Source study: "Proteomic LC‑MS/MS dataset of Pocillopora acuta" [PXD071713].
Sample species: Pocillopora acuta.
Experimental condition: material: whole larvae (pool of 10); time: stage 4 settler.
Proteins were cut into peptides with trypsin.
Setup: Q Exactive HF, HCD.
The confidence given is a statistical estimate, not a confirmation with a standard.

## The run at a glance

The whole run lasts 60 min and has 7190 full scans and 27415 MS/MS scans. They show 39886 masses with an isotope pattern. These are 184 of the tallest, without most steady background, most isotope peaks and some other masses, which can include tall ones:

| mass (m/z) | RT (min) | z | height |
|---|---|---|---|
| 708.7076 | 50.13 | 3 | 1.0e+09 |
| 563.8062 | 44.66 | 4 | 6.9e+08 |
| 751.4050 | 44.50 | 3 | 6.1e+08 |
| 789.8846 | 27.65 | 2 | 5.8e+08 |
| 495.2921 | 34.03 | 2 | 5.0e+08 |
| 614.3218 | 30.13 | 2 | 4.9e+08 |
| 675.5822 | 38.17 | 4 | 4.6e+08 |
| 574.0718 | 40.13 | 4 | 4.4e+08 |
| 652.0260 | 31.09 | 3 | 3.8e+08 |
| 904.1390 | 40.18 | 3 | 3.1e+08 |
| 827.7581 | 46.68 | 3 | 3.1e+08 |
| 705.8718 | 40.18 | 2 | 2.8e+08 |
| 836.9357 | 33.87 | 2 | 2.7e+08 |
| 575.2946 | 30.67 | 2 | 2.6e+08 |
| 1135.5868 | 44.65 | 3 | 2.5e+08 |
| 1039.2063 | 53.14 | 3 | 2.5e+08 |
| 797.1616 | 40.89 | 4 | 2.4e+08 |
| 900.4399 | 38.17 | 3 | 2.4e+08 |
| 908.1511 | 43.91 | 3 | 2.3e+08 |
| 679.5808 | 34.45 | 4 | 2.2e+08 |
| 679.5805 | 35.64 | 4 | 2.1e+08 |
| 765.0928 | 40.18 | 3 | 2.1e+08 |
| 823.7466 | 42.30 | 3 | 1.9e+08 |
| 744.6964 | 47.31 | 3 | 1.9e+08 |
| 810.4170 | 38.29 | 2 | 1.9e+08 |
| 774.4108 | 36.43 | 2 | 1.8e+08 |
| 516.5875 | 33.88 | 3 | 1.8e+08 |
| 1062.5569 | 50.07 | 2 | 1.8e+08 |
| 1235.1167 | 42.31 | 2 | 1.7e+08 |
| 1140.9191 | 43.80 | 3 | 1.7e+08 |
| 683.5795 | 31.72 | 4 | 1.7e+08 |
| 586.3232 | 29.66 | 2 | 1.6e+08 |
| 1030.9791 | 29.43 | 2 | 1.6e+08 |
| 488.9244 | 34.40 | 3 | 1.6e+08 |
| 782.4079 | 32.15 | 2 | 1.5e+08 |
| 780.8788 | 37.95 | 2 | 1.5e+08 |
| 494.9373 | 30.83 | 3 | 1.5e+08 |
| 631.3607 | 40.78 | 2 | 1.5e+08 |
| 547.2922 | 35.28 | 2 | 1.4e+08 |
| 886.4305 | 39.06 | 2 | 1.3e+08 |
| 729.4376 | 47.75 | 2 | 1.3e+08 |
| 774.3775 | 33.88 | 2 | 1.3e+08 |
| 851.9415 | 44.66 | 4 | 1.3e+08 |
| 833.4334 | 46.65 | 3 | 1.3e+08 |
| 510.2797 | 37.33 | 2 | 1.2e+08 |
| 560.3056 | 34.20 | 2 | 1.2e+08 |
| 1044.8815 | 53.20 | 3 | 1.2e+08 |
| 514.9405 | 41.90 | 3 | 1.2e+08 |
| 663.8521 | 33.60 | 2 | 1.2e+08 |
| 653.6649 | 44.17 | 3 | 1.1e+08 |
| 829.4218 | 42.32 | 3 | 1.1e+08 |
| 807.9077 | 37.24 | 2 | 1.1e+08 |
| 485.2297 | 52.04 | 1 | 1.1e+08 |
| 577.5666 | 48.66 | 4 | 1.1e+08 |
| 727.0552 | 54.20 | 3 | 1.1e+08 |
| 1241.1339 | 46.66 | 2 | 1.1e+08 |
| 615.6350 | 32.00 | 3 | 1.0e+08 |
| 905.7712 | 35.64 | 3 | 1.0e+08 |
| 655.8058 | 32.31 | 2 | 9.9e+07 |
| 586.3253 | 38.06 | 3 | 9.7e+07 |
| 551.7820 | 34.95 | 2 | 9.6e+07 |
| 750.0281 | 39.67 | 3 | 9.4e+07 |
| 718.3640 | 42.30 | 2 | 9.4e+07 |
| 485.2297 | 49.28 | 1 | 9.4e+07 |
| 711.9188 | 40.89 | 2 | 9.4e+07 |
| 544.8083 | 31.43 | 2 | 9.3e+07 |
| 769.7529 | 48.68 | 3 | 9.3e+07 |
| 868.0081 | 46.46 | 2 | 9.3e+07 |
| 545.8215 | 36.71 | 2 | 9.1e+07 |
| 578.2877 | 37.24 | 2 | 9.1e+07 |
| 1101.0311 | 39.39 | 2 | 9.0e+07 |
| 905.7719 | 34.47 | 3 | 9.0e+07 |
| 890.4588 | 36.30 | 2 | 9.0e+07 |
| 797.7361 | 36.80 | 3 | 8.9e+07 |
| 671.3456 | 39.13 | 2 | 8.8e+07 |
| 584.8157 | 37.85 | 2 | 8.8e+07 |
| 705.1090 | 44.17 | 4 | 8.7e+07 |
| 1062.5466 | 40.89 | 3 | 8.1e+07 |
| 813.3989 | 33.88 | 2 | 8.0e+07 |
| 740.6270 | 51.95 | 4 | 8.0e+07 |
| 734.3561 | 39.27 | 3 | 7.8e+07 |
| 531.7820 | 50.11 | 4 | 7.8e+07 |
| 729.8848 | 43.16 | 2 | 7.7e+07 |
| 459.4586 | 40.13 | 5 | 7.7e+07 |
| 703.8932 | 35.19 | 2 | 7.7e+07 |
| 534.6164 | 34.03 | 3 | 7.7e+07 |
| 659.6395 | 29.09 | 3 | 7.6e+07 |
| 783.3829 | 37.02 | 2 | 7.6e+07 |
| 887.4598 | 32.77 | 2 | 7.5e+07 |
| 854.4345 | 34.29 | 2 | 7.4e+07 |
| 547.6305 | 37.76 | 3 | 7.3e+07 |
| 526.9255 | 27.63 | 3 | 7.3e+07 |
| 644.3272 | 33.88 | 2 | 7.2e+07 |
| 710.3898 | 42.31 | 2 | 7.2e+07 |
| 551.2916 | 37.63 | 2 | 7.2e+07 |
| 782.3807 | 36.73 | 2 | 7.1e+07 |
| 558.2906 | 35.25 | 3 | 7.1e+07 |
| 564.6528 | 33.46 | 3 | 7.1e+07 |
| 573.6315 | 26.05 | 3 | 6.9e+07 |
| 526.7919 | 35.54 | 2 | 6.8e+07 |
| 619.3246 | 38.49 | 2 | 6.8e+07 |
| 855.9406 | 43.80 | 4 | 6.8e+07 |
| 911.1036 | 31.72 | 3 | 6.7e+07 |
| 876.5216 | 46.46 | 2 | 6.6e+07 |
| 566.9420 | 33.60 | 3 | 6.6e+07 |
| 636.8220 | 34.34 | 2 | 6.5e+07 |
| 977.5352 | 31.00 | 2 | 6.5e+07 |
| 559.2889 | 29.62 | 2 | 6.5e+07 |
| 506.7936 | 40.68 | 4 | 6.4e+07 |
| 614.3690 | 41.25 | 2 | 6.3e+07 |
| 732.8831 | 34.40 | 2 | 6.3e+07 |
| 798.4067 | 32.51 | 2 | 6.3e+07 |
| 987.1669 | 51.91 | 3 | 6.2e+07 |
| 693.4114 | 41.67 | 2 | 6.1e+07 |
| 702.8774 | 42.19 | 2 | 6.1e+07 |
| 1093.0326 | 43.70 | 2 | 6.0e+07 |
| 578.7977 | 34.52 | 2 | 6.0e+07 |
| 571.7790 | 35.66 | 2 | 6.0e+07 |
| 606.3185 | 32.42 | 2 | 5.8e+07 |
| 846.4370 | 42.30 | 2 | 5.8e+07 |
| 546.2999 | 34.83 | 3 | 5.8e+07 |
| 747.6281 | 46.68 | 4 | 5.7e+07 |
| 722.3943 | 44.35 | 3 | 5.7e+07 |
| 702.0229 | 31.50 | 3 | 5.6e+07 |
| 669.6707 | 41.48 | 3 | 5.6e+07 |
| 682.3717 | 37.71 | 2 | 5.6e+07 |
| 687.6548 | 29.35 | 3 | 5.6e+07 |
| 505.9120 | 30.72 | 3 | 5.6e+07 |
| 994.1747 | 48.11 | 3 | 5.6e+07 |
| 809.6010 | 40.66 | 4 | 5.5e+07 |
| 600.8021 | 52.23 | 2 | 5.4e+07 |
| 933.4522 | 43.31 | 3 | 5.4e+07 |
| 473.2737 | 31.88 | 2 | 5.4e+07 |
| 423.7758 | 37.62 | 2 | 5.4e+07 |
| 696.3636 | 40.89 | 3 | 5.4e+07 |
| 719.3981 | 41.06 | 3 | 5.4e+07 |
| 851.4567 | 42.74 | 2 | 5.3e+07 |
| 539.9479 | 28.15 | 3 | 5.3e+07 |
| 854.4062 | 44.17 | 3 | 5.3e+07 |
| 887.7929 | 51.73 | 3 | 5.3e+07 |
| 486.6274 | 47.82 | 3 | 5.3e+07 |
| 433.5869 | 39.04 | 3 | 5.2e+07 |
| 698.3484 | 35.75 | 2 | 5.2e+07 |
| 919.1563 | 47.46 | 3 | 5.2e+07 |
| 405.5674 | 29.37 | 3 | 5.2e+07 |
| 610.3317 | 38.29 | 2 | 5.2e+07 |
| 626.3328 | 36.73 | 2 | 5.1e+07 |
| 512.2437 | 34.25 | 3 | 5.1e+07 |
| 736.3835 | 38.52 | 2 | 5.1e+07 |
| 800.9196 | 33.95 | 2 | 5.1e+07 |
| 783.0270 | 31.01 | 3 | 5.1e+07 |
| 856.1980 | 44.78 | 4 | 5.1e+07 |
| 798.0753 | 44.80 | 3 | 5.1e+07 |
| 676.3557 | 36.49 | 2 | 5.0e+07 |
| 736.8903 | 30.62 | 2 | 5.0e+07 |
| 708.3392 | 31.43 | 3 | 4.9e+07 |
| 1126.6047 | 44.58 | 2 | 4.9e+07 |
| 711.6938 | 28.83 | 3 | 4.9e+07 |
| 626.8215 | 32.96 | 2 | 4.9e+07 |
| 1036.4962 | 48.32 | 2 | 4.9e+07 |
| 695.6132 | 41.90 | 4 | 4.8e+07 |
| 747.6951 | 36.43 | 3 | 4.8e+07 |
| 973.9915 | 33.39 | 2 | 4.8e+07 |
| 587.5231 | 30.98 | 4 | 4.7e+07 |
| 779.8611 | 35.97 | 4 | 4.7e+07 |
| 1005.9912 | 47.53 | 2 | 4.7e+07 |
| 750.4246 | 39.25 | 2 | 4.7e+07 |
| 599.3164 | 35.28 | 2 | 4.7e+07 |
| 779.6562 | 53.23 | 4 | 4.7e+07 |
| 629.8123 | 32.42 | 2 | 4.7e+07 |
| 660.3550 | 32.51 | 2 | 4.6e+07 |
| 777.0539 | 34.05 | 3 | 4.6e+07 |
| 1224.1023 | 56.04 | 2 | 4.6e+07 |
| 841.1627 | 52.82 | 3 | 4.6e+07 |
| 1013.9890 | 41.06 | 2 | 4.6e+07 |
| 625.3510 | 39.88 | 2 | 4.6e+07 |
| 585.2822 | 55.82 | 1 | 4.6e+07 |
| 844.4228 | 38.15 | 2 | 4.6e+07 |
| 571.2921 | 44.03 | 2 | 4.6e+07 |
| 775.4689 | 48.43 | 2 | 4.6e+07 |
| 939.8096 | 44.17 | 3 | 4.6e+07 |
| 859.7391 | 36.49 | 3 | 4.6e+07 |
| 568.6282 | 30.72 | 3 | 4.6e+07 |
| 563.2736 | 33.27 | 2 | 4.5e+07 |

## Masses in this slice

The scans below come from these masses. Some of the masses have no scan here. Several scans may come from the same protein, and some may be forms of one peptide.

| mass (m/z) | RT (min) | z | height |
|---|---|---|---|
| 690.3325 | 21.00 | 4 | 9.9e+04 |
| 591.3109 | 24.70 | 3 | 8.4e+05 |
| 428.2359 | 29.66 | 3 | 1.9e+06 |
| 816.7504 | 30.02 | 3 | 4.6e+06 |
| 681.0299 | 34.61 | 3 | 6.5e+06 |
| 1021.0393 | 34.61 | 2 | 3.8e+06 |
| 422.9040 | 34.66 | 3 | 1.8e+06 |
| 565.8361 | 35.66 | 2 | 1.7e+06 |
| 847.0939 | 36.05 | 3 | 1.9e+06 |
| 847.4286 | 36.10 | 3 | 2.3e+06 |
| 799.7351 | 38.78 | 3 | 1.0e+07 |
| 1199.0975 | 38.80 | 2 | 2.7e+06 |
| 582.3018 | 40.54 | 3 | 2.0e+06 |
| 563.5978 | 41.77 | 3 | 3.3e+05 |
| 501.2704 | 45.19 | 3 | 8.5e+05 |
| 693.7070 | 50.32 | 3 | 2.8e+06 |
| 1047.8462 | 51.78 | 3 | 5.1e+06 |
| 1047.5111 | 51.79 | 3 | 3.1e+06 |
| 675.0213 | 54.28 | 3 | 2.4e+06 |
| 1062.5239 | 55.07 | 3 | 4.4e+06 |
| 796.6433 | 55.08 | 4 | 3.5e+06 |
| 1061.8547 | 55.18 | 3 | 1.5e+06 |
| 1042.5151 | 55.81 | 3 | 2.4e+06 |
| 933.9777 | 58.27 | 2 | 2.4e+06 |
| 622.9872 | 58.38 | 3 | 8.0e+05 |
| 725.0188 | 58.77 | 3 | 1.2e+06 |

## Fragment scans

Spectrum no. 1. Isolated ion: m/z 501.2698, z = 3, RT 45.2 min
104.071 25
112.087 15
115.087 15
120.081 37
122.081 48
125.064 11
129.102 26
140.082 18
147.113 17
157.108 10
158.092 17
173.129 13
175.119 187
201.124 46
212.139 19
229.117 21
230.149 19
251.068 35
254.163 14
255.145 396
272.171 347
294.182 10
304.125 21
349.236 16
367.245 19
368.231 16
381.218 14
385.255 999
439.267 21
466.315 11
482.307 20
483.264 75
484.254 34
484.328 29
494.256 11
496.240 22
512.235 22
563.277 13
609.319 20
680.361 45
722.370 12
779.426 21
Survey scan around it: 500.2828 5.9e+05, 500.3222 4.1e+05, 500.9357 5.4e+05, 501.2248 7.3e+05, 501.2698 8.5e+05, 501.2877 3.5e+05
Best match: GPEDLPLVAIDSFK as its M+1 isotope
Probability: 0.90
Source protein: Thioredoxin domain-containing protein (PMEA_00015454, A0AAU9X2V0, Pocillopora meandrina)
Assignments:
120.081  immonium F
129.102  y1-H2O
147.113  y1
294.182  y2
381.218  y3
496.240  y4
512.235  b5
609.319  y5
680.361  y6
722.370  b7
779.426  y7

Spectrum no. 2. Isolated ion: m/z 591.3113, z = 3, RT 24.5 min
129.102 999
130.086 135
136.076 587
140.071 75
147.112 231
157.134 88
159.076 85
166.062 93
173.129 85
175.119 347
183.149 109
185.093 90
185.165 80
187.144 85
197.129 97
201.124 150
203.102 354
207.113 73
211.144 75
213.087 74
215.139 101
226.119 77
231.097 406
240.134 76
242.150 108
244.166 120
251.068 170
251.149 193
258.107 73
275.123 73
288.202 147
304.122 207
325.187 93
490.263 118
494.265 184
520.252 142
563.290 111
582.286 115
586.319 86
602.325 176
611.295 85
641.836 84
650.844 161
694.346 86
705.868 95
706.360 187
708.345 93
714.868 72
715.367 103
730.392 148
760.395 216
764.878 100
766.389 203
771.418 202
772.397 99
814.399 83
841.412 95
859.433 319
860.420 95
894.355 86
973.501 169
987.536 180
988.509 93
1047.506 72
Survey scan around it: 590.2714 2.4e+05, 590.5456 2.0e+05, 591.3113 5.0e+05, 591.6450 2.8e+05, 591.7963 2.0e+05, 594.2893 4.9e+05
Best match: TEIQEAIKEQGEQIR
Probability: 0.99
Source protein: histidine--tRNA ligase (pdam_00001650, A0A3M6UPG9, Pocillopora damicornis)
Assignments:
175.119  y1
203.102  a2
213.087  b2-H2O
231.097  b2
288.202  y2
494.265  y8^2+
586.319  y10^2+
602.325  y5
641.836  y11-H2O^2+
650.844  y11^2+
705.868  y12-H2O^2+
706.360  y12-NH3^2+
714.868  y12^2+
715.367  y12^2+ iso1
730.392  y6
771.418  y13^2+
841.412  y7-H2O
859.433  y7
987.536  y8

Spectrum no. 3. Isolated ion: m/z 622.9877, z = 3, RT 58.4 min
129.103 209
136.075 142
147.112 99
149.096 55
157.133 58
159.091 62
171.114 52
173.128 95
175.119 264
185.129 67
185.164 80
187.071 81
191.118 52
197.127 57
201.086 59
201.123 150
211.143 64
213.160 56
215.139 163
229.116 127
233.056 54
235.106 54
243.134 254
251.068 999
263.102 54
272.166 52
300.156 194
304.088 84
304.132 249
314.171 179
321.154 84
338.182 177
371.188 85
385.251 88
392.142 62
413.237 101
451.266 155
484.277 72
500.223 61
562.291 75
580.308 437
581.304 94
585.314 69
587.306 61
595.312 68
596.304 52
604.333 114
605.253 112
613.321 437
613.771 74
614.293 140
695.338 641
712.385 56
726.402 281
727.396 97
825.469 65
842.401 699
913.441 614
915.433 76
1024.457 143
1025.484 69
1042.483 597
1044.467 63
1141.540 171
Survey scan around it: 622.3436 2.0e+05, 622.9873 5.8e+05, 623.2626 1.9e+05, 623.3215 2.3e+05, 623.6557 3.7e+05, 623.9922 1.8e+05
Best match: LEALGEIVEAFDEIYR
Probability: 0.99
Source protein: Uncharacterized protein (pdam_00021038, A0A3M6TZA5, Pocillopora damicornis)
Assignments:
136.075  immonium Y
157.133  internal-AL-CO
171.114  internal-LG
175.119  y1
185.129  internal-AL
185.164  internal-IV-CO
187.071  internal-GE
201.086  internal-EA
201.123  internal-VE-CO
213.160  internal-IV
215.139  a2
229.116  internal-VE
235.106  internal-FD-CO
243.134  b2
263.102  internal-FD
300.156  internal-LGE
314.171  b3
321.154  y2-NH3
338.182  y2
392.142  internal-FDE
413.237  internal-LGEI
451.266  y3
484.277  b5
580.308  y4
595.312  b6-H2O
613.321  b6
695.338  y5
726.402  b7
825.469  b8
842.401  y6
913.441  y7
1042.483  y8

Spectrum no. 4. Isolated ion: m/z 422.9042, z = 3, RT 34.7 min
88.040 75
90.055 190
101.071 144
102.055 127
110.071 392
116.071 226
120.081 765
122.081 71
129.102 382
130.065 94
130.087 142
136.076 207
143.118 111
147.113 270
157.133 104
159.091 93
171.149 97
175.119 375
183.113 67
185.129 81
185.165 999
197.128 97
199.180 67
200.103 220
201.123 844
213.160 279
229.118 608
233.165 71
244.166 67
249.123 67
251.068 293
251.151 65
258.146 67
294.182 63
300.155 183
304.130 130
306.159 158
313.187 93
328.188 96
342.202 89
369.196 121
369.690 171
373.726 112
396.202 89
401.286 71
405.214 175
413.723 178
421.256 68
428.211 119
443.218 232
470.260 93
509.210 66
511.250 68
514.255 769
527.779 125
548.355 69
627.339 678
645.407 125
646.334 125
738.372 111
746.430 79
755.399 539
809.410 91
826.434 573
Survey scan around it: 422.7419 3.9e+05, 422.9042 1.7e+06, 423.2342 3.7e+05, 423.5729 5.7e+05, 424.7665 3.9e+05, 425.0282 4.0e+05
Best match: VLDLAQIAHMR
Probability: 0.99
Source protein: 26S proteasome non-ATPase regulatory subunit 13 (pdam_00002710, A0A3M6TT67, Pocillopora damicornis)
Assignments:
88.040  immonium D
101.071  immonium Q
110.071  immonium H
157.133  internal-LA-CO
175.119  y1
185.129  internal-LA
185.165  a2
200.103  internal-AQ
201.123  internal-LD-CO
213.160  b2
229.118  internal-LD
300.155  internal-DLA
306.159  y2
313.187  internal-LAQ
328.188  b3
342.202  internal-LDL
369.690  y6-NH3^2+
413.723  y7^2+
428.211  internal-DLAQ
443.218  y3
470.260  y8^2+
514.255  y4
527.779  y9^2+
627.339  y5
738.372  y6-NH3
755.399  y6
809.410  y7-NH3
826.434  y7

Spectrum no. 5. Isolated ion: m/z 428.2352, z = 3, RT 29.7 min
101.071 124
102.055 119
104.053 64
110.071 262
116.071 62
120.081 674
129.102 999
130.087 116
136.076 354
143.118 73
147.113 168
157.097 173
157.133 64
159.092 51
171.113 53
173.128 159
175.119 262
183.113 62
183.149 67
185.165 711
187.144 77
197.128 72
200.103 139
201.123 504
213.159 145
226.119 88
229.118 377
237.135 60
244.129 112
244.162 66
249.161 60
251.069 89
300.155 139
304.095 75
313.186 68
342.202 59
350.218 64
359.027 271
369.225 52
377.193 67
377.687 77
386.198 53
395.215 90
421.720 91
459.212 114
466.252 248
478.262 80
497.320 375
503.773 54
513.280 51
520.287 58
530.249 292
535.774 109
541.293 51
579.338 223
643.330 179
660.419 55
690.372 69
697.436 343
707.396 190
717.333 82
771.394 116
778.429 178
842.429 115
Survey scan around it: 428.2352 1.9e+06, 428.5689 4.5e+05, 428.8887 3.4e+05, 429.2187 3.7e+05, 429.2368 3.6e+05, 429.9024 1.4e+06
Against scan 4, the neutral mass is about 15.99 Da heavier. The peaks in common include scan 4's b2 and y1. Shifted by that mass: that scan's y3 to 459.212, y4 to 530.249, y5 to 643.330, y6 to 771.394, y7 to 842.429.
Best match: VLDLAQIAHM[+15.9949]R
Probability: 0.99
Source protein: 26S proteasome non-ATPase regulatory subunit 13 (pdam_00002710, A0A3M6TT67, Pocillopora damicornis)
Assignments:
101.071  immonium Q
104.053  immonium M
110.071  immonium H
175.119  y1
185.165  a2
213.159  b2
300.155  internal-DLA
313.186  internal-LAQ
342.202  internal-LDL
377.687  y6-NH3^2+
386.198  y6^2+
395.215  y10^3+
421.720  y7^2+
459.212  y3
466.252  y4-CH4SO
478.262  y8^2+
503.773  y9-CH4SO^2+
530.249  y4
535.774  y9^2+
579.338  y5-CH4SO
643.330  y5
707.396  y6-CH4SO
771.394  y6
778.429  y7-CH4SO
842.429  y7

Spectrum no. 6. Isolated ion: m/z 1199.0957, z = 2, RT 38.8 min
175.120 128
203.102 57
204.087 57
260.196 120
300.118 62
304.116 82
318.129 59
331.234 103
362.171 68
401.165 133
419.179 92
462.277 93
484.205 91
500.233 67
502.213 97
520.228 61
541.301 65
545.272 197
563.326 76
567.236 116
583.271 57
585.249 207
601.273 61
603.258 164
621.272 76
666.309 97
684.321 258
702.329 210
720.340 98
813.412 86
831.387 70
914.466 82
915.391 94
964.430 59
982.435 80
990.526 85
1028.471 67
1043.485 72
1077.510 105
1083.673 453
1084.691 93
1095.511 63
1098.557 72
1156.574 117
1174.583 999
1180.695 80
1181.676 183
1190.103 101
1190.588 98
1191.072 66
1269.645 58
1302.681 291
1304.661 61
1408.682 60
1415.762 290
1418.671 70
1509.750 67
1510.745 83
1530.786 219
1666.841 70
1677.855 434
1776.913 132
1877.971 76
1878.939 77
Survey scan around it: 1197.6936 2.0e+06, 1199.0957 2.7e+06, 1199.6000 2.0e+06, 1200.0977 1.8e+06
Best match: TTSETTVFDLKPYTSYTMAIK
Probability: 0.99
Source protein: Neuroglian (PMEA_00004701, A0AAU9WD57, Pocillopora meandrina)
Assignments:
203.102  b2
260.196  y2
300.118  internal-TSE-H2O
318.129  internal-TSE
331.234  y3
362.171  internal-VFD
401.165  b4-H2O
419.179  b4
462.277  y4
502.213  b5-H2O
520.228  b5
563.326  y5
603.258  b6-H2O
621.272  b6
702.329  b7-H2O
720.340  b7
813.412  y7
914.466  y8
964.430  b9-H2O
982.435  b9
1095.511  b10
1156.574  y10-H2O
1174.583  y10
1190.103  parent-H2O^2+
1190.588  parent-NH3^2+
1302.681  y11
1415.762  y12
1530.786  y13
1677.855  y14
1776.913  y15
1877.971  y16

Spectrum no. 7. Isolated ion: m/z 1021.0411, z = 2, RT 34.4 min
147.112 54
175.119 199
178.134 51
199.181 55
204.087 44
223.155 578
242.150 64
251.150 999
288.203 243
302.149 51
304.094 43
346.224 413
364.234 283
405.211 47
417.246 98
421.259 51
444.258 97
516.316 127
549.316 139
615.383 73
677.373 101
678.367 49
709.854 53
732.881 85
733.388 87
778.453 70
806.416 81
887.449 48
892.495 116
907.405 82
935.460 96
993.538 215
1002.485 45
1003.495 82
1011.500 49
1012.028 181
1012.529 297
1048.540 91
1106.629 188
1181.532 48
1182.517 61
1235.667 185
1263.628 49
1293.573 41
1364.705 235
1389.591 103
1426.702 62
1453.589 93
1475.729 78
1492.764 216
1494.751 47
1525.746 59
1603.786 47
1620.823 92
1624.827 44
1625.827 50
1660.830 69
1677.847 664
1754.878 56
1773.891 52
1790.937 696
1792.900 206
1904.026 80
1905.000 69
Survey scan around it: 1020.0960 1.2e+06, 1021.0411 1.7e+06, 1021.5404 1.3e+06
Best match: HLIGQQEELTNYVVEIR
Probability: 0.99
Source protein: Neuroglian (PMEA_00004701, A0AAU9WD57, Pocillopora meandrina)
Assignments:
175.119  y1
223.155  a2
251.150  b2
288.203  y2
346.224  b3-H2O
364.234  b3
417.246  y3
421.259  b4
516.316  y4
549.316  b5
615.383  y5
677.373  b6
778.453  y6
806.416  b7
887.449  y15-NH3^2+
892.495  y7
935.460  b8
993.538  y8
1012.028  parent-H2O^2+
1012.529  parent-NH3^2+
1048.540  b9
1106.629  y9
1235.667  y10
1263.628  b11
1364.705  y11
1426.702  b12
1475.729  y12-NH3
1492.764  y12
1525.746  b13
1603.786  y13-NH3
1620.823  y13
1624.827  b14
1625.827  b14 iso1
1660.830  y14-NH3
1677.847  y14
1773.891  y15-NH3
1790.937  y15
1904.026  y16

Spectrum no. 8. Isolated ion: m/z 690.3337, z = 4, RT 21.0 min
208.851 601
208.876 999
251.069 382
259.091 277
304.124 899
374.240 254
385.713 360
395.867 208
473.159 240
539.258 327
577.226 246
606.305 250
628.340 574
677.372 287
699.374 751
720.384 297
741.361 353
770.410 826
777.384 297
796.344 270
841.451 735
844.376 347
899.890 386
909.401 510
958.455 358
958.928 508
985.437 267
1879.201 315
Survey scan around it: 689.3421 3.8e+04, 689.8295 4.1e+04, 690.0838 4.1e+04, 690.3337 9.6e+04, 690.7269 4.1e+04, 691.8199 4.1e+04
Best match: LRDATAAAAVEC[+57.0215]QQHIEDC[+57.0215]DKNIK as its M+2 isotope
Probability: 0.85
Source protein: Uncharacterized protein (pdam_00021038, A0A3M6TZA5, Pocillopora damicornis)
Assignments:
374.240  y3
385.713  b8^2+
606.305  b12-H2O^2+
628.340  b6
699.374  b7
770.410  b8
777.384  y6
841.451  b9
844.376  y13^2+
899.890  y14-H2O^2+
985.437  y16-NH3^2+

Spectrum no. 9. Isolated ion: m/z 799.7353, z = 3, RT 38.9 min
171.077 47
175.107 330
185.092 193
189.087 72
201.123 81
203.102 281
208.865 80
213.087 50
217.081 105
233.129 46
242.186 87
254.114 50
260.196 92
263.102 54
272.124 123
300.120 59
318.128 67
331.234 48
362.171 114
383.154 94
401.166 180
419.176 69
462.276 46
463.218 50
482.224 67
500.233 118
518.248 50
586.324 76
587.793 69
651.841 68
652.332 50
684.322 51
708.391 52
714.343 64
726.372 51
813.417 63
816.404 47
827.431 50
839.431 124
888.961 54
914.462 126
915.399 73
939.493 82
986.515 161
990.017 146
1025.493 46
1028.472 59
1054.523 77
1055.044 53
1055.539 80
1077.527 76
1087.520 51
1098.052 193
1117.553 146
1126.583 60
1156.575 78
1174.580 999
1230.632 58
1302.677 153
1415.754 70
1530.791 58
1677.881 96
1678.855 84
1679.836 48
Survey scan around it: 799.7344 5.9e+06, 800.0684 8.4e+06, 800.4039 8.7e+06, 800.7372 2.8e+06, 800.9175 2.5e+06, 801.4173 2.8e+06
Same neutral mass as scan 6, in a different charge state and at about the same time. The peaks in common include scan 6's y3, y4, y7, y8, y10, y11, y12 and y13.
Best match: TTSETTVFDLKPYTSYTMAIK
Probability: 0.99
Source protein: Neuroglian (PMEA_00004701, A0AAU9WD57, Pocillopora meandrina)
Assignments:
171.077  internal-TS-H2O
175.107  a2
185.092  b2-H2O
189.087  internal-TS
201.123  internal-TV
203.102  b2
217.081  internal-SE
242.186  y2-H2O
260.196  y2
263.102  internal-FD
272.124  b3-H2O
300.120  internal-TSE-H2O
318.128  internal-TSE
331.234  y3
362.171  internal-VFD
401.166  b4-H2O
419.176  b4
462.276  y4
463.218  internal-TVFD
587.793  y10^2+
651.841  y11^2+
652.332  b12-NH3^2+
708.391  y12^2+
813.417  y7
839.431  y14^2+
888.961  y15^2+
914.462  y8
939.493  y16^2+
990.017  y17^2+
1054.523  y18^2+
1077.527  y9
1098.052  y19^2+
1156.575  y10-H2O
1174.580  y10
1302.677  y11
1415.754  y12
1530.791  y13

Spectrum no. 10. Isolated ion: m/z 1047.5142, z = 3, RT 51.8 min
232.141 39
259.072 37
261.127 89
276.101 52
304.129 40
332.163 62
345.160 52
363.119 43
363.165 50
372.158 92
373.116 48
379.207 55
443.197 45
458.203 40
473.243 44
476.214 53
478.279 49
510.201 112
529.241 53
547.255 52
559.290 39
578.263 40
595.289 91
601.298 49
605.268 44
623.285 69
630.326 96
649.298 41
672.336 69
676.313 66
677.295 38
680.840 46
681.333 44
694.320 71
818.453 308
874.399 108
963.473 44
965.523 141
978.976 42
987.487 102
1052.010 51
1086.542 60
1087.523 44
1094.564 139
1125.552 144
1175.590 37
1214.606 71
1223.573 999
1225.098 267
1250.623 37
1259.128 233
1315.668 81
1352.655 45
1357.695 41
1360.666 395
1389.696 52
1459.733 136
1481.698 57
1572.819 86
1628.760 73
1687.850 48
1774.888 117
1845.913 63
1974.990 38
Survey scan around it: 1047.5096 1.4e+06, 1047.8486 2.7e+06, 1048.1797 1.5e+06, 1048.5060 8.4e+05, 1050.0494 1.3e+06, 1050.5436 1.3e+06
Best match: FSQM[+15.9949]LAPVFEQASDLVHEEFPSGVVFGR as its M+1 isotope
Probability: 0.99
Source protein: Thioredoxin domain-containing protein (PMEA_00015454, A0AAU9X2V0, Pocillopora meandrina)
Assignments:
232.141  y2
261.127  internal-M[+15.9949]L
276.101  internal-QM[+15.9949]
332.163  internal-M[+15.9949]LA
345.160  b3-H2O
363.165  b3
379.207  y3
473.243  internal-PVFE
476.214  internal-SQM[+15.9949]L
478.279  y4
510.201  b4
559.290  b5-CH4SO
595.289  a5
601.298  internal-PVFEQ
623.285  b5
630.326  b6-CH4SO
672.336  internal-PVFEQA
676.313  b6-H2O
677.295  b6-NH3
680.840  y12^2+
694.320  b6
818.453  y8
965.523  y9
978.976  y18-NH3^2+
987.487  y18^2+
1052.010  y19^2+
1094.564  y10
1125.552  y20^2+
1214.606  y22-H2O^2+
1250.623  y23-NH3^2+
1259.128  y23^2+
1315.668  y24^2+
1360.666  y12
1459.733  y13
1572.819  y14
1687.850  y15
1774.888  y16
1845.913  y17

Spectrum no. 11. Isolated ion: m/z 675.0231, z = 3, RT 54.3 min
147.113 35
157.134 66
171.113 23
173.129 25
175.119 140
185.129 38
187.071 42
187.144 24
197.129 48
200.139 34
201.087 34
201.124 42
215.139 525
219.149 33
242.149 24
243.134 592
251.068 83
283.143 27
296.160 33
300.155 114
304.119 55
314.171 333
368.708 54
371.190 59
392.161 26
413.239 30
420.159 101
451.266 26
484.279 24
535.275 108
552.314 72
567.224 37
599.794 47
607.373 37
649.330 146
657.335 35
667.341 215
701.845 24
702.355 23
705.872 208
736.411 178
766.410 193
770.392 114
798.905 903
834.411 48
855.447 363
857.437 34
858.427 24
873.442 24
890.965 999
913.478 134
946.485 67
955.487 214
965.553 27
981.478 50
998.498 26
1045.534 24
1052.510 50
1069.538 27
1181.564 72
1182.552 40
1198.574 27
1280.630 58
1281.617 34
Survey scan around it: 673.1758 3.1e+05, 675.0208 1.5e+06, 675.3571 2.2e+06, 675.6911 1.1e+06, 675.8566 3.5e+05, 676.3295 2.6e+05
Compared with scan 3, this peptide measures about 156.11 Da heavier. The peaks in common include scan 3's b2, b3, b5 and y1. Shifted by that mass: scan 3's y3 to 607.373 (y4 here), y4 to 736.411 (y5 here), y6 to 998.498 (y7 here), y7 to 1069.538 (y8 here), y8 to 1198.574 (y9 here).
Best match: LEALGEIVEAFDEIYRR
Probability: 0.99
Source protein: Uncharacterized protein (pdam_00021038, A0A3M6TZA5, Pocillopora damicornis)
Assignments:
157.134  internal-AL-CO
171.113  internal-LG
175.119  y1
185.129  internal-AL
187.071  internal-GE
201.087  internal-EA
215.139  a2
242.149  internal-ALG
243.134  b2
296.160  b3-H2O
300.155  internal-LGE
314.171  b3
368.708  y5^2+
371.190  internal-EALG
413.239  internal-LGEI
484.279  b5
535.275  y8^2+
599.794  y9^2+
607.373  y4
649.330  y10^2+
705.872  y11^2+
736.411  y5
770.392  y12^2+
798.905  y13^2+
834.411  y6-NH3
855.447  y14^2+
890.965  y15^2+
946.485  y16-H2O^2+
955.487  y16^2+
981.478  y7-NH3
998.498  y7
1052.510  y8-NH3
1069.538  y8
1181.564  y9-NH3
1198.574  y9
1280.630  y10-NH3

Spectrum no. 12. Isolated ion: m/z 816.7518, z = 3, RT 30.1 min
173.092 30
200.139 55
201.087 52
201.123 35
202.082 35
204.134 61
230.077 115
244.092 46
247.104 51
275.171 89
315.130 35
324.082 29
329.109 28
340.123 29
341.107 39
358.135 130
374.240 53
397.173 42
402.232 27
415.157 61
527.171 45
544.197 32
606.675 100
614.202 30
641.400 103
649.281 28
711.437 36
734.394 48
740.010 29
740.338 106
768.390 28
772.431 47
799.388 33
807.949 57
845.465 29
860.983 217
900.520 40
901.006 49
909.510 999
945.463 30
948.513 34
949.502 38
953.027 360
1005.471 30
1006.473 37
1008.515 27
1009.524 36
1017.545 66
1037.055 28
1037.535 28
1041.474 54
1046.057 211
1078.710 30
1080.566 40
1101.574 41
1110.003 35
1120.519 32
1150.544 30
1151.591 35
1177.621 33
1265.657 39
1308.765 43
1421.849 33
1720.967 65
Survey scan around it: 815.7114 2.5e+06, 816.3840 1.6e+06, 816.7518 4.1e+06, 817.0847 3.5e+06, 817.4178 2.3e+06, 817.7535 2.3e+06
Best match: NDQGESPPSDITEARPIPGIVAGK
Probability: 0.99
Source protein: Neuroglian (PMEA_00004701, A0AAU9WD57, Pocillopora meandrina)
Assignments:
173.092  internal-EA-CO
201.087  internal-EA
202.082  a2
204.134  y2
230.077  b2
244.092  internal-DQ
275.171  y3
315.130  internal-QGE
340.123  b3-H2O
341.107  b3-NH3
358.135  b3
374.240  y4
397.173  internal-PPSD
415.157  b4
527.171  b5-NH3
544.197  b5
614.202  b6-NH3
641.400  y7
860.983  y17^2+
909.510  y18^2+
953.027  y19^2+
1017.545  y20^2+
1037.055  y21-H2O^2+
1037.535  y21-NH3^2+
1046.057  y21^2+
1101.574  y22-NH3^2+
1308.765  y13
1421.849  y14
1720.967  y17

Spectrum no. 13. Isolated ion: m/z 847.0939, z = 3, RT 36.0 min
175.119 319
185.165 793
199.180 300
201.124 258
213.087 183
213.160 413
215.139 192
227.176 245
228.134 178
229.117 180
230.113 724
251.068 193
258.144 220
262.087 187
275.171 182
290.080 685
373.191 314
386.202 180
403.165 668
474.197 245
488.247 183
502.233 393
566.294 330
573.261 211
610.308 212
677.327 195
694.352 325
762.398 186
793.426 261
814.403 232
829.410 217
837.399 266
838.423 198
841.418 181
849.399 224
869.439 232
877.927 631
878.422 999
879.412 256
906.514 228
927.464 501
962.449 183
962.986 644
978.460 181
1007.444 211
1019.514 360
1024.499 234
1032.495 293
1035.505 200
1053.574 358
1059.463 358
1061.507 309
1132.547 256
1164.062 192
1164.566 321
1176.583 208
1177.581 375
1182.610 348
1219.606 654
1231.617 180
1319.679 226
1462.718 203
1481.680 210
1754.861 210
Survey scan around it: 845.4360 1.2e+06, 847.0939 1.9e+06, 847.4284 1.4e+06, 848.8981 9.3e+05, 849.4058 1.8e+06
Best match: VIC[+57.0215]EIAVGGGYTHEFLVQYQQK
Probability: 0.99
Source protein: Neuroglian (PMEA_00004701, A0AAU9WD57, Pocillopora meandrina)
Assignments:
185.165  a2
213.160  b2
228.134  internal-AVG
258.144  y2-NH3
275.171  y2
373.191  b3
386.202  y3-NH3
403.165  internal-IC[+57.0215]E
502.233  b4
566.294  y4
677.327  y5-NH3
694.352  y5
793.426  y6
841.418  parent-NH3^3+
877.927  y15^2+
878.422  y15^2+ iso1
906.514  y7
927.464  y16^2+
962.986  y17^2+
1019.514  y18^2+
1053.574  y8
1164.062  y20^2+
1164.566  y20^2+ iso1
1182.610  y9
1319.679  y10
1754.861  y15

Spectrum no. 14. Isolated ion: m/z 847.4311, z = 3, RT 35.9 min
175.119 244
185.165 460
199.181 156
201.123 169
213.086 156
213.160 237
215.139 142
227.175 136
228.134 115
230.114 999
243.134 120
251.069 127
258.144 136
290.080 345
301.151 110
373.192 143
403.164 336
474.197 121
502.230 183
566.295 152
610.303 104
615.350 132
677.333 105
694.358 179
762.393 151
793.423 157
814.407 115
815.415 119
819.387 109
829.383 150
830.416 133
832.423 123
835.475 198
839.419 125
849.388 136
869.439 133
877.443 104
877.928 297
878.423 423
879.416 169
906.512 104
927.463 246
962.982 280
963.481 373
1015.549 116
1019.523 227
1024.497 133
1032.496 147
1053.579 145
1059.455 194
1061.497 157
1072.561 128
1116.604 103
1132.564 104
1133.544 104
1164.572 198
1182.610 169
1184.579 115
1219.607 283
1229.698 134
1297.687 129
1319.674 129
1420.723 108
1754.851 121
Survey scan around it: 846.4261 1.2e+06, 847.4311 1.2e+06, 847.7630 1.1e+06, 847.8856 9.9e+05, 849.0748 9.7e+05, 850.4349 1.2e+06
Best match: VIC[+57.0215]EIAVGGGYTHEFLVQYQQK as its M+1 isotope
Probability: 0.99
Source protein: Neuroglian (PMEA_00004701, A0AAU9WD57, Pocillopora meandrina)
Assignments:
185.165  a2
213.160  b2
228.134  internal-AVG
258.144  y2-NH3
373.192  b3
403.164  internal-IC[+57.0215]E
502.230  b4
566.295  y4
677.333  y5-NH3
694.358  y5
793.423  y6
877.928  y15^2+
878.423  y15^2+ iso1
906.512  y7
927.463  y16^2+
962.982  y17^2+
963.481  y17^2+ iso1
1019.523  y18^2+
1053.579  y8
1182.610  y9
1319.674  y10
1420.723  y11
1754.851  y15

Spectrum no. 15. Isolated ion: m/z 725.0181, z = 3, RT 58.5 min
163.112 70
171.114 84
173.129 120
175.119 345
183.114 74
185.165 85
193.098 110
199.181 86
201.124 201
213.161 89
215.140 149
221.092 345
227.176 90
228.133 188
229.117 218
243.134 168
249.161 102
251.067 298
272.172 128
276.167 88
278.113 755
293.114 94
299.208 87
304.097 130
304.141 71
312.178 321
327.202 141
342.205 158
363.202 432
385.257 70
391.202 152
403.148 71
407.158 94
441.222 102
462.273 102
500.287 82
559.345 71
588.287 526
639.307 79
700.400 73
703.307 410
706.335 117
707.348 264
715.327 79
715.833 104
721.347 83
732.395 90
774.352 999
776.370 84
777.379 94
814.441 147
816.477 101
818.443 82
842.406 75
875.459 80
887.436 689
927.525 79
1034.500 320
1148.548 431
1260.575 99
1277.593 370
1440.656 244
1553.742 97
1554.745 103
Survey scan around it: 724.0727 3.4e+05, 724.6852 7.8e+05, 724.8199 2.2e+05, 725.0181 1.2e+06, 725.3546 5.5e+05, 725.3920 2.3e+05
Best match: YGGLVELYENFLADFEHR as its M+1 isotope
Probability: 0.99
Source protein: 26S proteasome non-ATPase regulatory subunit 13 (pdam_00002710, A0A3M6TT67, Pocillopora damicornis)
Assignments:
171.114  internal-GL
175.119  y1
185.165  internal-LV-CO
193.098  a2
201.124  internal-VE-CO
213.161  internal-LV
215.140  internal-EL-CO
221.092  b2
228.133  internal-GGL
229.117  internal-VE
243.134  internal-EL
278.113  b3
293.114  internal-YE
312.178  y2
327.202  internal-GGLV
342.205  internal-LVE
363.202  a4
391.202  b4
407.158  internal-YEN
441.222  y3
588.287  y4
639.307  y10^2+
732.395  b7
774.352  y6
777.379  y12^2+
887.436  y7
1034.500  y8
1148.548  y9
1260.575  y10-NH3
1277.593  y10
1440.656  y11
1553.742  y12
1554.745  y12 iso1

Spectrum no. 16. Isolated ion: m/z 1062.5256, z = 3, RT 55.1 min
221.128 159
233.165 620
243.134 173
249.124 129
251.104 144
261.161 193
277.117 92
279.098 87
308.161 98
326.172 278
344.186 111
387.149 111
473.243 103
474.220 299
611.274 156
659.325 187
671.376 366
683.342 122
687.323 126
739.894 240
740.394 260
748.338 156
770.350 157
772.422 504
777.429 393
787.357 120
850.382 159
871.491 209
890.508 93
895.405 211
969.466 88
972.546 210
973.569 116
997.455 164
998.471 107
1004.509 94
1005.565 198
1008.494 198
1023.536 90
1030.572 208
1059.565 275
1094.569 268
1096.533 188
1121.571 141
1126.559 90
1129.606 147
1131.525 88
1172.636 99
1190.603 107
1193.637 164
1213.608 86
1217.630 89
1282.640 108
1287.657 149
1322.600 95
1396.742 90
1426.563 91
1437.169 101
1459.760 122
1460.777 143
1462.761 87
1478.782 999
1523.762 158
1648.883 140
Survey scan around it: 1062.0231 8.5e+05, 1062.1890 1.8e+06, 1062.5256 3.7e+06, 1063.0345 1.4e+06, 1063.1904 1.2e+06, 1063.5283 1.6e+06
Best match: EITFENAEELTEEGIPFLLLFHHPDDK as its M+2 isotope
Probability: 0.90
Source protein: Thioredoxin domain-containing protein (PMEA_00015454, A0AAU9X2V0, Pocillopora meandrina)
Assignments:
243.134  b2
326.172  b3-H2O
344.186  b3
473.243  b4-H2O
474.220  y4
611.274  y5
739.894  y12^2+
740.394  y12^2+ iso1
748.338  y6
787.357  b7-H2O
895.405  y7
1004.509  y17^2+
1008.494  y8
1121.571  y9
1217.630  y10-NH3
1282.640  y22^2+
1460.777  y12-H2O
1478.782  y12
1648.883  y14

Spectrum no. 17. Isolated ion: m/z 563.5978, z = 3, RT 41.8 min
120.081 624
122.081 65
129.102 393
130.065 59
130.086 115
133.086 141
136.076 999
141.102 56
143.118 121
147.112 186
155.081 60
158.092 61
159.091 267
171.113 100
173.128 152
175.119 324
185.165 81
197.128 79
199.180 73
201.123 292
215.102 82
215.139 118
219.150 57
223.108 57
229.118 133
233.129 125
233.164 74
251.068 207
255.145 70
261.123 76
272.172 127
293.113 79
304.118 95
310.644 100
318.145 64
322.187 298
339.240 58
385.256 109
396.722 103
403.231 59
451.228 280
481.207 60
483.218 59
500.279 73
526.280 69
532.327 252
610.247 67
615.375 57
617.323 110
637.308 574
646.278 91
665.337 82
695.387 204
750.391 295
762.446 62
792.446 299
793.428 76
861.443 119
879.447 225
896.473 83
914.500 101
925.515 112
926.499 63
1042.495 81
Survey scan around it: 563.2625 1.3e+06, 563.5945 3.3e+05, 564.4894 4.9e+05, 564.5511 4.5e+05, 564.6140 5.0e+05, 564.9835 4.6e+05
Best match: VDNPGYYELWEFR as its M+1 isotope
Probability: 0.99
Source protein: Neuroglian (PMEA_00004701, A0AAU9WD57, Pocillopora meandrina)
Assignments:
120.081  immonium F
136.076  immonium Y
155.081  internal-PG
158.092  y1-NH3
159.091  immonium W
175.119  y1
215.102  b2
293.113  internal-YE
310.644  y4-NH3^2+
318.145  internal-PGY
322.187  y2
451.228  y3
481.207  internal-PGYY
483.218  b5
610.247  internal-PGYYE
637.308  y4
646.278  b6
750.391  y5
1042.495  y7

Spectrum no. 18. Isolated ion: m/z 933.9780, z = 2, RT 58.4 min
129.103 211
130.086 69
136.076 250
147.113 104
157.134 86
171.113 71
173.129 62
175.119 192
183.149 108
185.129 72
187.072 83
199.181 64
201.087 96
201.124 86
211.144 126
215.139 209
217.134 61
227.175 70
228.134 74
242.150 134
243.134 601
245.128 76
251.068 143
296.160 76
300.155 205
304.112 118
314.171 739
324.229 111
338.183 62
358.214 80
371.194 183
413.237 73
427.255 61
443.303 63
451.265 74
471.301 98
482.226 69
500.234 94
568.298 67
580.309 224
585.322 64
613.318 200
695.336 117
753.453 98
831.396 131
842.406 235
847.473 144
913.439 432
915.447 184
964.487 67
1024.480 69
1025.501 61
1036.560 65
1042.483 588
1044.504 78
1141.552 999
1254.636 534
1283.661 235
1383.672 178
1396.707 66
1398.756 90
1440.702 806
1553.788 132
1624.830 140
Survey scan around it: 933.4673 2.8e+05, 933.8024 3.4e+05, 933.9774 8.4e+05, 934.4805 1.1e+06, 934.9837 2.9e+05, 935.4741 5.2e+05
Same neutral mass as scan 3, in a different charge state and at about the same time. Recurring here: that scan's y1, y2, y3, y4, y5, y6, y7 and y8.
Best match: LEALGEIVEAFDEIYR
Probability: 0.99
Source protein: Uncharacterized protein (pdam_00021038, A0A3M6TZA5, Pocillopora damicornis)
Assignments:
136.076  immonium Y
157.134  internal-AL-CO
171.113  internal-LG
175.119  y1
185.129  internal-AL
187.072  internal-GE
201.087  internal-EA
215.139  a2
242.150  internal-ALG
243.134  b2
296.160  b3-H2O
300.155  internal-LGE
314.171  b3
338.183  y2
371.194  internal-EALG
413.237  internal-LGEI
427.255  b4
451.265  y3
580.309  y4
585.322  a6
613.318  b6
695.336  y5
842.406  y6
913.439  y7
1024.480  y8-H2O
1042.483  y8
1141.552  y9
1254.636  y10
1383.672  y11
1440.702  y12
1553.788  y13
1624.830  y14

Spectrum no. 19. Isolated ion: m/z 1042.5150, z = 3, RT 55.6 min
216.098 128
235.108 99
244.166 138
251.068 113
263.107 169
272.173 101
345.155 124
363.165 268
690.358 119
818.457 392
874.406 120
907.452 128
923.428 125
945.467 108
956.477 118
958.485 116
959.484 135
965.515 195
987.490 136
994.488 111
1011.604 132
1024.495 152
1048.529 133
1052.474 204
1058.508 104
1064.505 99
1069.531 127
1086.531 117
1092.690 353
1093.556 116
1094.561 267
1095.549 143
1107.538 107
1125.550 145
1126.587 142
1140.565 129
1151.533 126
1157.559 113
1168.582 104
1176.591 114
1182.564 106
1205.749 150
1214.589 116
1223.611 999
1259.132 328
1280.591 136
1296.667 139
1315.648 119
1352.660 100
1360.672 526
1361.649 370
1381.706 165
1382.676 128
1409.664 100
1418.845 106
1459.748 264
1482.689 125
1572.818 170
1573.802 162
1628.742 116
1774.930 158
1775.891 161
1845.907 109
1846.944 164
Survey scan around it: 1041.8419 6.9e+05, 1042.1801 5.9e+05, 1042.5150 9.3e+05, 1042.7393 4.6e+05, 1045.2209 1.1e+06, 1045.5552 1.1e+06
Best match: FSQMLAPVFEQASDLVHEEFPSGVVFGR as its M+2 isotope
Probability: 0.99
Source protein: Thioredoxin domain-containing protein (PMEA_00015454, A0AAU9X2V0, Pocillopora meandrina)
Assignments:
235.108  b2
345.155  b3-H2O
363.165  b3
818.457  y8
965.515  y9
987.490  y18^2+
1094.561  y10
1125.550  y20^2+
1214.589  y22-H2O^2+
1223.611  y11
1259.132  y23^2+
1315.648  y24^2+
1360.672  y12
1459.748  y13
1572.818  y14
1845.907  y17

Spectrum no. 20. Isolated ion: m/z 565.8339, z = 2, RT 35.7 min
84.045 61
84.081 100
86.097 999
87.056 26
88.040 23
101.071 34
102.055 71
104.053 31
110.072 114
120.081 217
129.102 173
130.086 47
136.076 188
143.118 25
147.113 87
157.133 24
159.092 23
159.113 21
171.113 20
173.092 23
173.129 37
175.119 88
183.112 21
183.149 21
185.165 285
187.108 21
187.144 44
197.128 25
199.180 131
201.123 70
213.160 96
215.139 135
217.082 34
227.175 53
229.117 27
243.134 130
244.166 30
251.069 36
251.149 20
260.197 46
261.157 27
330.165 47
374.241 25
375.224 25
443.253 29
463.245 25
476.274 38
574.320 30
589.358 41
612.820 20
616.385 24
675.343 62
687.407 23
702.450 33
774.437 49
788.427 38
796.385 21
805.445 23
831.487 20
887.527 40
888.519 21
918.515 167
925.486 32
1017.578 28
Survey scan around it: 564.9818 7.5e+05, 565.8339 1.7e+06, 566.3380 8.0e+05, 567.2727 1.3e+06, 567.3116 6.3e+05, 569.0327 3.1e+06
Best match: IVSEILTDLK
Probability: 0.90
Source protein: histidine--tRNA ligase (pdam_00001650, A0A3M6UPG9, Pocillopora damicornis)
Assignments:
84.045  immonium E-H2O
84.081  immonium K-NH3
86.097  immonium L/I
88.040  immonium D
102.055  immonium E
129.102  y1-H2O
130.086  y1-NH3
147.113  y1
159.113  internal-VS-CO
185.165  a2
187.108  internal-VS
187.144  internal-LT-CO
197.128  internal-LT-H2O
199.180  internal-IL-CO
201.123  internal-DL-CO
213.160  b2
215.139  internal-LT
217.082  internal-SE
227.175  internal-IL
229.117  internal-DL
243.134  internal-EI
260.197  y2
330.165  internal-SEI
375.224  y3
443.253  internal-SEIL
476.274  y4
589.358  y5
702.450  y6
831.487  y7
918.515  y8
1017.578  y9

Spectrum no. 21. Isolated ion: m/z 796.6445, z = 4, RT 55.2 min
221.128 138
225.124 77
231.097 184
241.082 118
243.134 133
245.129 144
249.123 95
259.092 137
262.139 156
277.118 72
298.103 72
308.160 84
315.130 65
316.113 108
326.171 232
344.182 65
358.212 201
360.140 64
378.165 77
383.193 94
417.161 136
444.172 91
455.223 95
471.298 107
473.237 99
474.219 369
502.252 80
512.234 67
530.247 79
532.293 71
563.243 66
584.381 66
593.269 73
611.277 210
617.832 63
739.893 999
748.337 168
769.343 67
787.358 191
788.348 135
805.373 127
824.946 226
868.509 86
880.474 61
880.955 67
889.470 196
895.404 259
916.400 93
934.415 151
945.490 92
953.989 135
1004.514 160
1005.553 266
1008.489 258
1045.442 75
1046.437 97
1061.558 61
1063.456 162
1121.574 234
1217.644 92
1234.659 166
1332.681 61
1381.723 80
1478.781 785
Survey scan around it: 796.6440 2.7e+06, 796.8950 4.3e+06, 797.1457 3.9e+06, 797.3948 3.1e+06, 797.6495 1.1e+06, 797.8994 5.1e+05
Best match: EITFENAEELTEEGIPFLLLFHHPDDK
Probability: 0.99
Source protein: Thioredoxin domain-containing protein (PMEA_00015454, A0AAU9X2V0, Pocillopora meandrina)
Assignments:
221.128  internal-TF-CO
225.124  b2-H2O
231.097  internal-TE
241.082  internal-EE-H2O
243.134  b2
245.129  internal-PF
249.123  internal-TF
259.092  internal-EE
262.139  y2
277.118  internal-FE
298.103  internal-EEG-H2O
315.130  internal-ENA
316.113  internal-EEG
326.171  b3-H2O
344.182  b3
358.212  internal-IPF
360.140  y3-NH3
378.165  internal-TFE
417.161  internal-TEEG
444.172  internal-ENAE
471.298  internal-IPFL
473.237  b4-H2O
474.219  y4
584.381  internal-PFLLL
593.269  y5-H2O
611.277  y5
617.832  y10^2+
739.893  y12^2+
748.337  y6
787.358  b7-H2O
788.348  b7-NH3
805.373  b7
824.946  y14^2+
880.955  y15-NH3^2+
889.470  y15^2+
895.404  y7
916.400  b8-H2O
934.415  b8
953.989  y16^2+
1004.514  y17^2+
1008.489  y8
1045.442  b9-H2O
1046.437  b9-NH3
1063.456  b9
1121.574  y9
1234.659  y10
1381.723  y11
1478.781  y12

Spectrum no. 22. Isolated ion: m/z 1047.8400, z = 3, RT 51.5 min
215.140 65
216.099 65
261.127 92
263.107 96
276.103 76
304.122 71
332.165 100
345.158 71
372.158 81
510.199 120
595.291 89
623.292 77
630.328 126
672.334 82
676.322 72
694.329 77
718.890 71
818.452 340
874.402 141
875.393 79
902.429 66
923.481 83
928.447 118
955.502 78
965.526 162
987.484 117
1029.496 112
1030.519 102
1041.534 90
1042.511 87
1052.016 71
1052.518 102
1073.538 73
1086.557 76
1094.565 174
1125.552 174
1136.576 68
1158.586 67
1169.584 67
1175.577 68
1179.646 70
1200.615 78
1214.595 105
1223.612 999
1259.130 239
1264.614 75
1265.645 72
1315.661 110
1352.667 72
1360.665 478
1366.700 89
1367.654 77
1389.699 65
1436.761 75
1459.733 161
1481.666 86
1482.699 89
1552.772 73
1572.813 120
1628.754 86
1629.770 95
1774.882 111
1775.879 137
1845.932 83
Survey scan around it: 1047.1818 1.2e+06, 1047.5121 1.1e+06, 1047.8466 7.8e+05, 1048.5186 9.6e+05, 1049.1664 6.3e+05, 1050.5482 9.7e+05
Best match: FSQM[+15.9949]LAPVFEQASDLVHEEFPSGVVFGR as its M+2 isotope
Probability: 0.99
Source protein: Thioredoxin domain-containing protein (PMEA_00015454, A0AAU9X2V0, Pocillopora meandrina)
Assignments:
216.099  internal-SQ
261.127  internal-M[+15.9949]L
276.103  internal-QM[+15.9949]
332.165  internal-M[+15.9949]LA
345.158  b3-H2O
510.199  b4
595.291  a5
623.292  b5
630.328  b6-CH4SO
672.334  y12-NH3^2+
676.322  b6-H2O
694.329  b6
818.452  y8
965.526  y9
987.484  y18^2+
1052.016  y19^2+
1052.518  y19^2+ iso1
1094.565  y10
1125.552  y20^2+
1214.595  y22-H2O^2+
1223.612  y11
1259.130  y23^2+
1315.661  y24^2+
1360.665  y12
1459.733  y13
1572.813  y14
1774.882  y16
1775.879  y16 iso1
1845.932  y17

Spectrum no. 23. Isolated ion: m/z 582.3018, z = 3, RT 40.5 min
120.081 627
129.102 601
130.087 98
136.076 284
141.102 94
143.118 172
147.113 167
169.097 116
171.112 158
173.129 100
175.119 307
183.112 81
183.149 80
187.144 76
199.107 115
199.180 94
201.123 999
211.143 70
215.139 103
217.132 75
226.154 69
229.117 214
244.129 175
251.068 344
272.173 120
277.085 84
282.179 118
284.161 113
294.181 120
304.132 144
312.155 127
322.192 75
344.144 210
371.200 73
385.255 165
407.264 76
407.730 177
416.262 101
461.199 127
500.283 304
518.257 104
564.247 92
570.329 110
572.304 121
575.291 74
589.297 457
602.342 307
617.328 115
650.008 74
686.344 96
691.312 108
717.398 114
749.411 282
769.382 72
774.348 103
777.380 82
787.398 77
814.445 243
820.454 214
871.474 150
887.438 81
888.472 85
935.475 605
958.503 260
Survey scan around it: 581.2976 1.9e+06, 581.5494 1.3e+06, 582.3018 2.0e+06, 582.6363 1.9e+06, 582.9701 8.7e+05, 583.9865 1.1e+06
Best match: KPTFDPTSGPFYLFK
Probability: 0.99
Source protein: Neuroglian (PMEA_00004701, A0AAU9WD57, Pocillopora meandrina)
Assignments:
120.081  immonium F
129.102  y1-H2O
130.087  y1-NH3
136.076  immonium Y
147.113  y1
226.154  b2
294.181  y2
407.264  y3
407.730  y6^2+
570.329  y4
589.297  b5
686.344  b6
717.398  y5
769.382  b7-H2O
787.398  b7
814.445  y6
871.474  y7
958.503  y8

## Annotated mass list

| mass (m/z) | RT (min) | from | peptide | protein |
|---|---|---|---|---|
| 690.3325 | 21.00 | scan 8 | LRDATAAAAVEC[+57.0215]QQHIEDC[+57.0215]DKNIK as its M+2 isotope | Uncharacterized protein (A0A3M6TZA5) |
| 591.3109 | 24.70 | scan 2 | TEIQEAIKEQGEQIR | histidine--tRNA ligase (A0A3M6UPG9) |
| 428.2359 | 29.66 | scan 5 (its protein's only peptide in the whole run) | VLDLAQIAHM[+15.9949]R | 26S proteasome non-ATPase regulatory subunit 13 (A0A3M6TT67) (rests on one peptide) |
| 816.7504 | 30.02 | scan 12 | NDQGESPPSDITEARPIPGIVAGK | Neuroglian (A0AAU9WD57) |
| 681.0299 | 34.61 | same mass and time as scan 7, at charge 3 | HLIGQQEELTNYVVEIR | Neuroglian (A0AAU9WD57) |
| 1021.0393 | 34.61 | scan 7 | HLIGQQEELTNYVVEIR | Neuroglian (A0AAU9WD57) |
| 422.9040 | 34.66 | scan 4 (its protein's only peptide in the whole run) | VLDLAQIAHMR | 26S proteasome non-ATPase regulatory subunit 13 (A0A3M6TT67) (rests on one peptide) |
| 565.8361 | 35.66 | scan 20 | IVSEILTDLK | histidine--tRNA ligase (A0A3M6UPG9) |
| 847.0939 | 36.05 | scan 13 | VIC[+57.0215]EIAVGGGYTHEFLVQYQQK | Neuroglian (A0AAU9WD57) |
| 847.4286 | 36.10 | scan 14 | VIC[+57.0215]EIAVGGGYTHEFLVQYQQK as its M+1 isotope | Neuroglian (A0AAU9WD57) |
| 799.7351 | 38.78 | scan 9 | TTSETTVFDLKPYTSYTMAIK | Neuroglian (A0AAU9WD57) |
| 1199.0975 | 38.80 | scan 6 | TTSETTVFDLKPYTSYTMAIK | Neuroglian (A0AAU9WD57) |
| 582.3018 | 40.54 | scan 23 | KPTFDPTSGPFYLFK | Neuroglian (A0AAU9WD57) |
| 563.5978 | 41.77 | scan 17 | VDNPGYYELWEFR as its M+1 isotope | Neuroglian (A0AAU9WD57) |
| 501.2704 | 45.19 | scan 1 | GPEDLPLVAIDSFK as its M+1 isotope | Thioredoxin domain-containing protein (A0AAU9X2V0) |
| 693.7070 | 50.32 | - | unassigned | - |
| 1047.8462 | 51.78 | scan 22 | FSQM[+15.9949]LAPVFEQASDLVHEEFPSGVVFGR as its M+2 isotope | Thioredoxin domain-containing protein (A0AAU9X2V0) |
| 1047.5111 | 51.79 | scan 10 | FSQM[+15.9949]LAPVFEQASDLVHEEFPSGVVFGR as its M+1 isotope | Thioredoxin domain-containing protein (A0AAU9X2V0) |
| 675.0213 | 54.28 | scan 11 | LEALGEIVEAFDEIYRR | Uncharacterized protein (A0A3M6TZA5) |
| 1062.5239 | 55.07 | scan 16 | EITFENAEELTEEGIPFLLLFHHPDDK as its M+2 isotope | Thioredoxin domain-containing protein (A0AAU9X2V0) |
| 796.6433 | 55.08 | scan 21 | EITFENAEELTEEGIPFLLLFHHPDDK | Thioredoxin domain-containing protein (A0AAU9X2V0) |
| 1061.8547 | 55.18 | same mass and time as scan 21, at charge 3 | EITFENAEELTEEGIPFLLLFHHPDDK | Thioredoxin domain-containing protein (A0AAU9X2V0) |
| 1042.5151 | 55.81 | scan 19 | FSQMLAPVFEQASDLVHEEFPSGVVFGR as its M+2 isotope | Thioredoxin domain-containing protein (A0AAU9X2V0) |
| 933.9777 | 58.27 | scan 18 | LEALGEIVEAFDEIYR | Uncharacterized protein (A0A3M6TZA5) |
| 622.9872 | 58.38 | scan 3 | LEALGEIVEAFDEIYR | Uncharacterized protein (A0A3M6TZA5) |
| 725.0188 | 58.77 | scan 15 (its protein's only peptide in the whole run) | YGGLVELYENFLADFEHR as its M+1 isotope | 26S proteasome non-ATPase regulatory subunit 13 (A0A3M6TT67) (rests on one peptide) |

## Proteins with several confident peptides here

- Scans 1, 10, 16, 19, 21 and 22: 3 peptides of Thioredoxin domain-containing protein (PMEA_00015454, A0AAU9X2V0, Pocillopora meandrina). These scans cover residues 56-83, 241-267 and 308-321 of its 436 residues.
- Scans 2 and 20: 2 peptides of histidine--tRNA ligase (pdam_00001650, A0A3M6UPG9, Pocillopora damicornis). These scans cover residues 11-25 and 221-230 of its 651 residues.
- Scans 3, 8, 11 and 18: 3 peptides of Uncharacterized protein (pdam_00021038, A0A3M6TZA5, Pocillopora damicornis). These scans cover residues 392-415 and 482-498 of its 517 residues.
- Scans 4, 5 and 15: 2 peptides of 26S proteasome non-ATPase regulatory subunit 13 (pdam_00002710, A0A3M6TT67, Pocillopora damicornis). These scans cover residues 53-70 and 340-350 of its 376 residues.
- Scans 6, 7, 9, 12, 13, 14, 17 and 23: 6 peptides of Neuroglian (PMEA_00004701, A0AAU9WD57, Pocillopora meandrina). These scans cover residues 241-255, 600-612, 705-725, 809-825, 866-887 and 926-949 of its 1081 residues.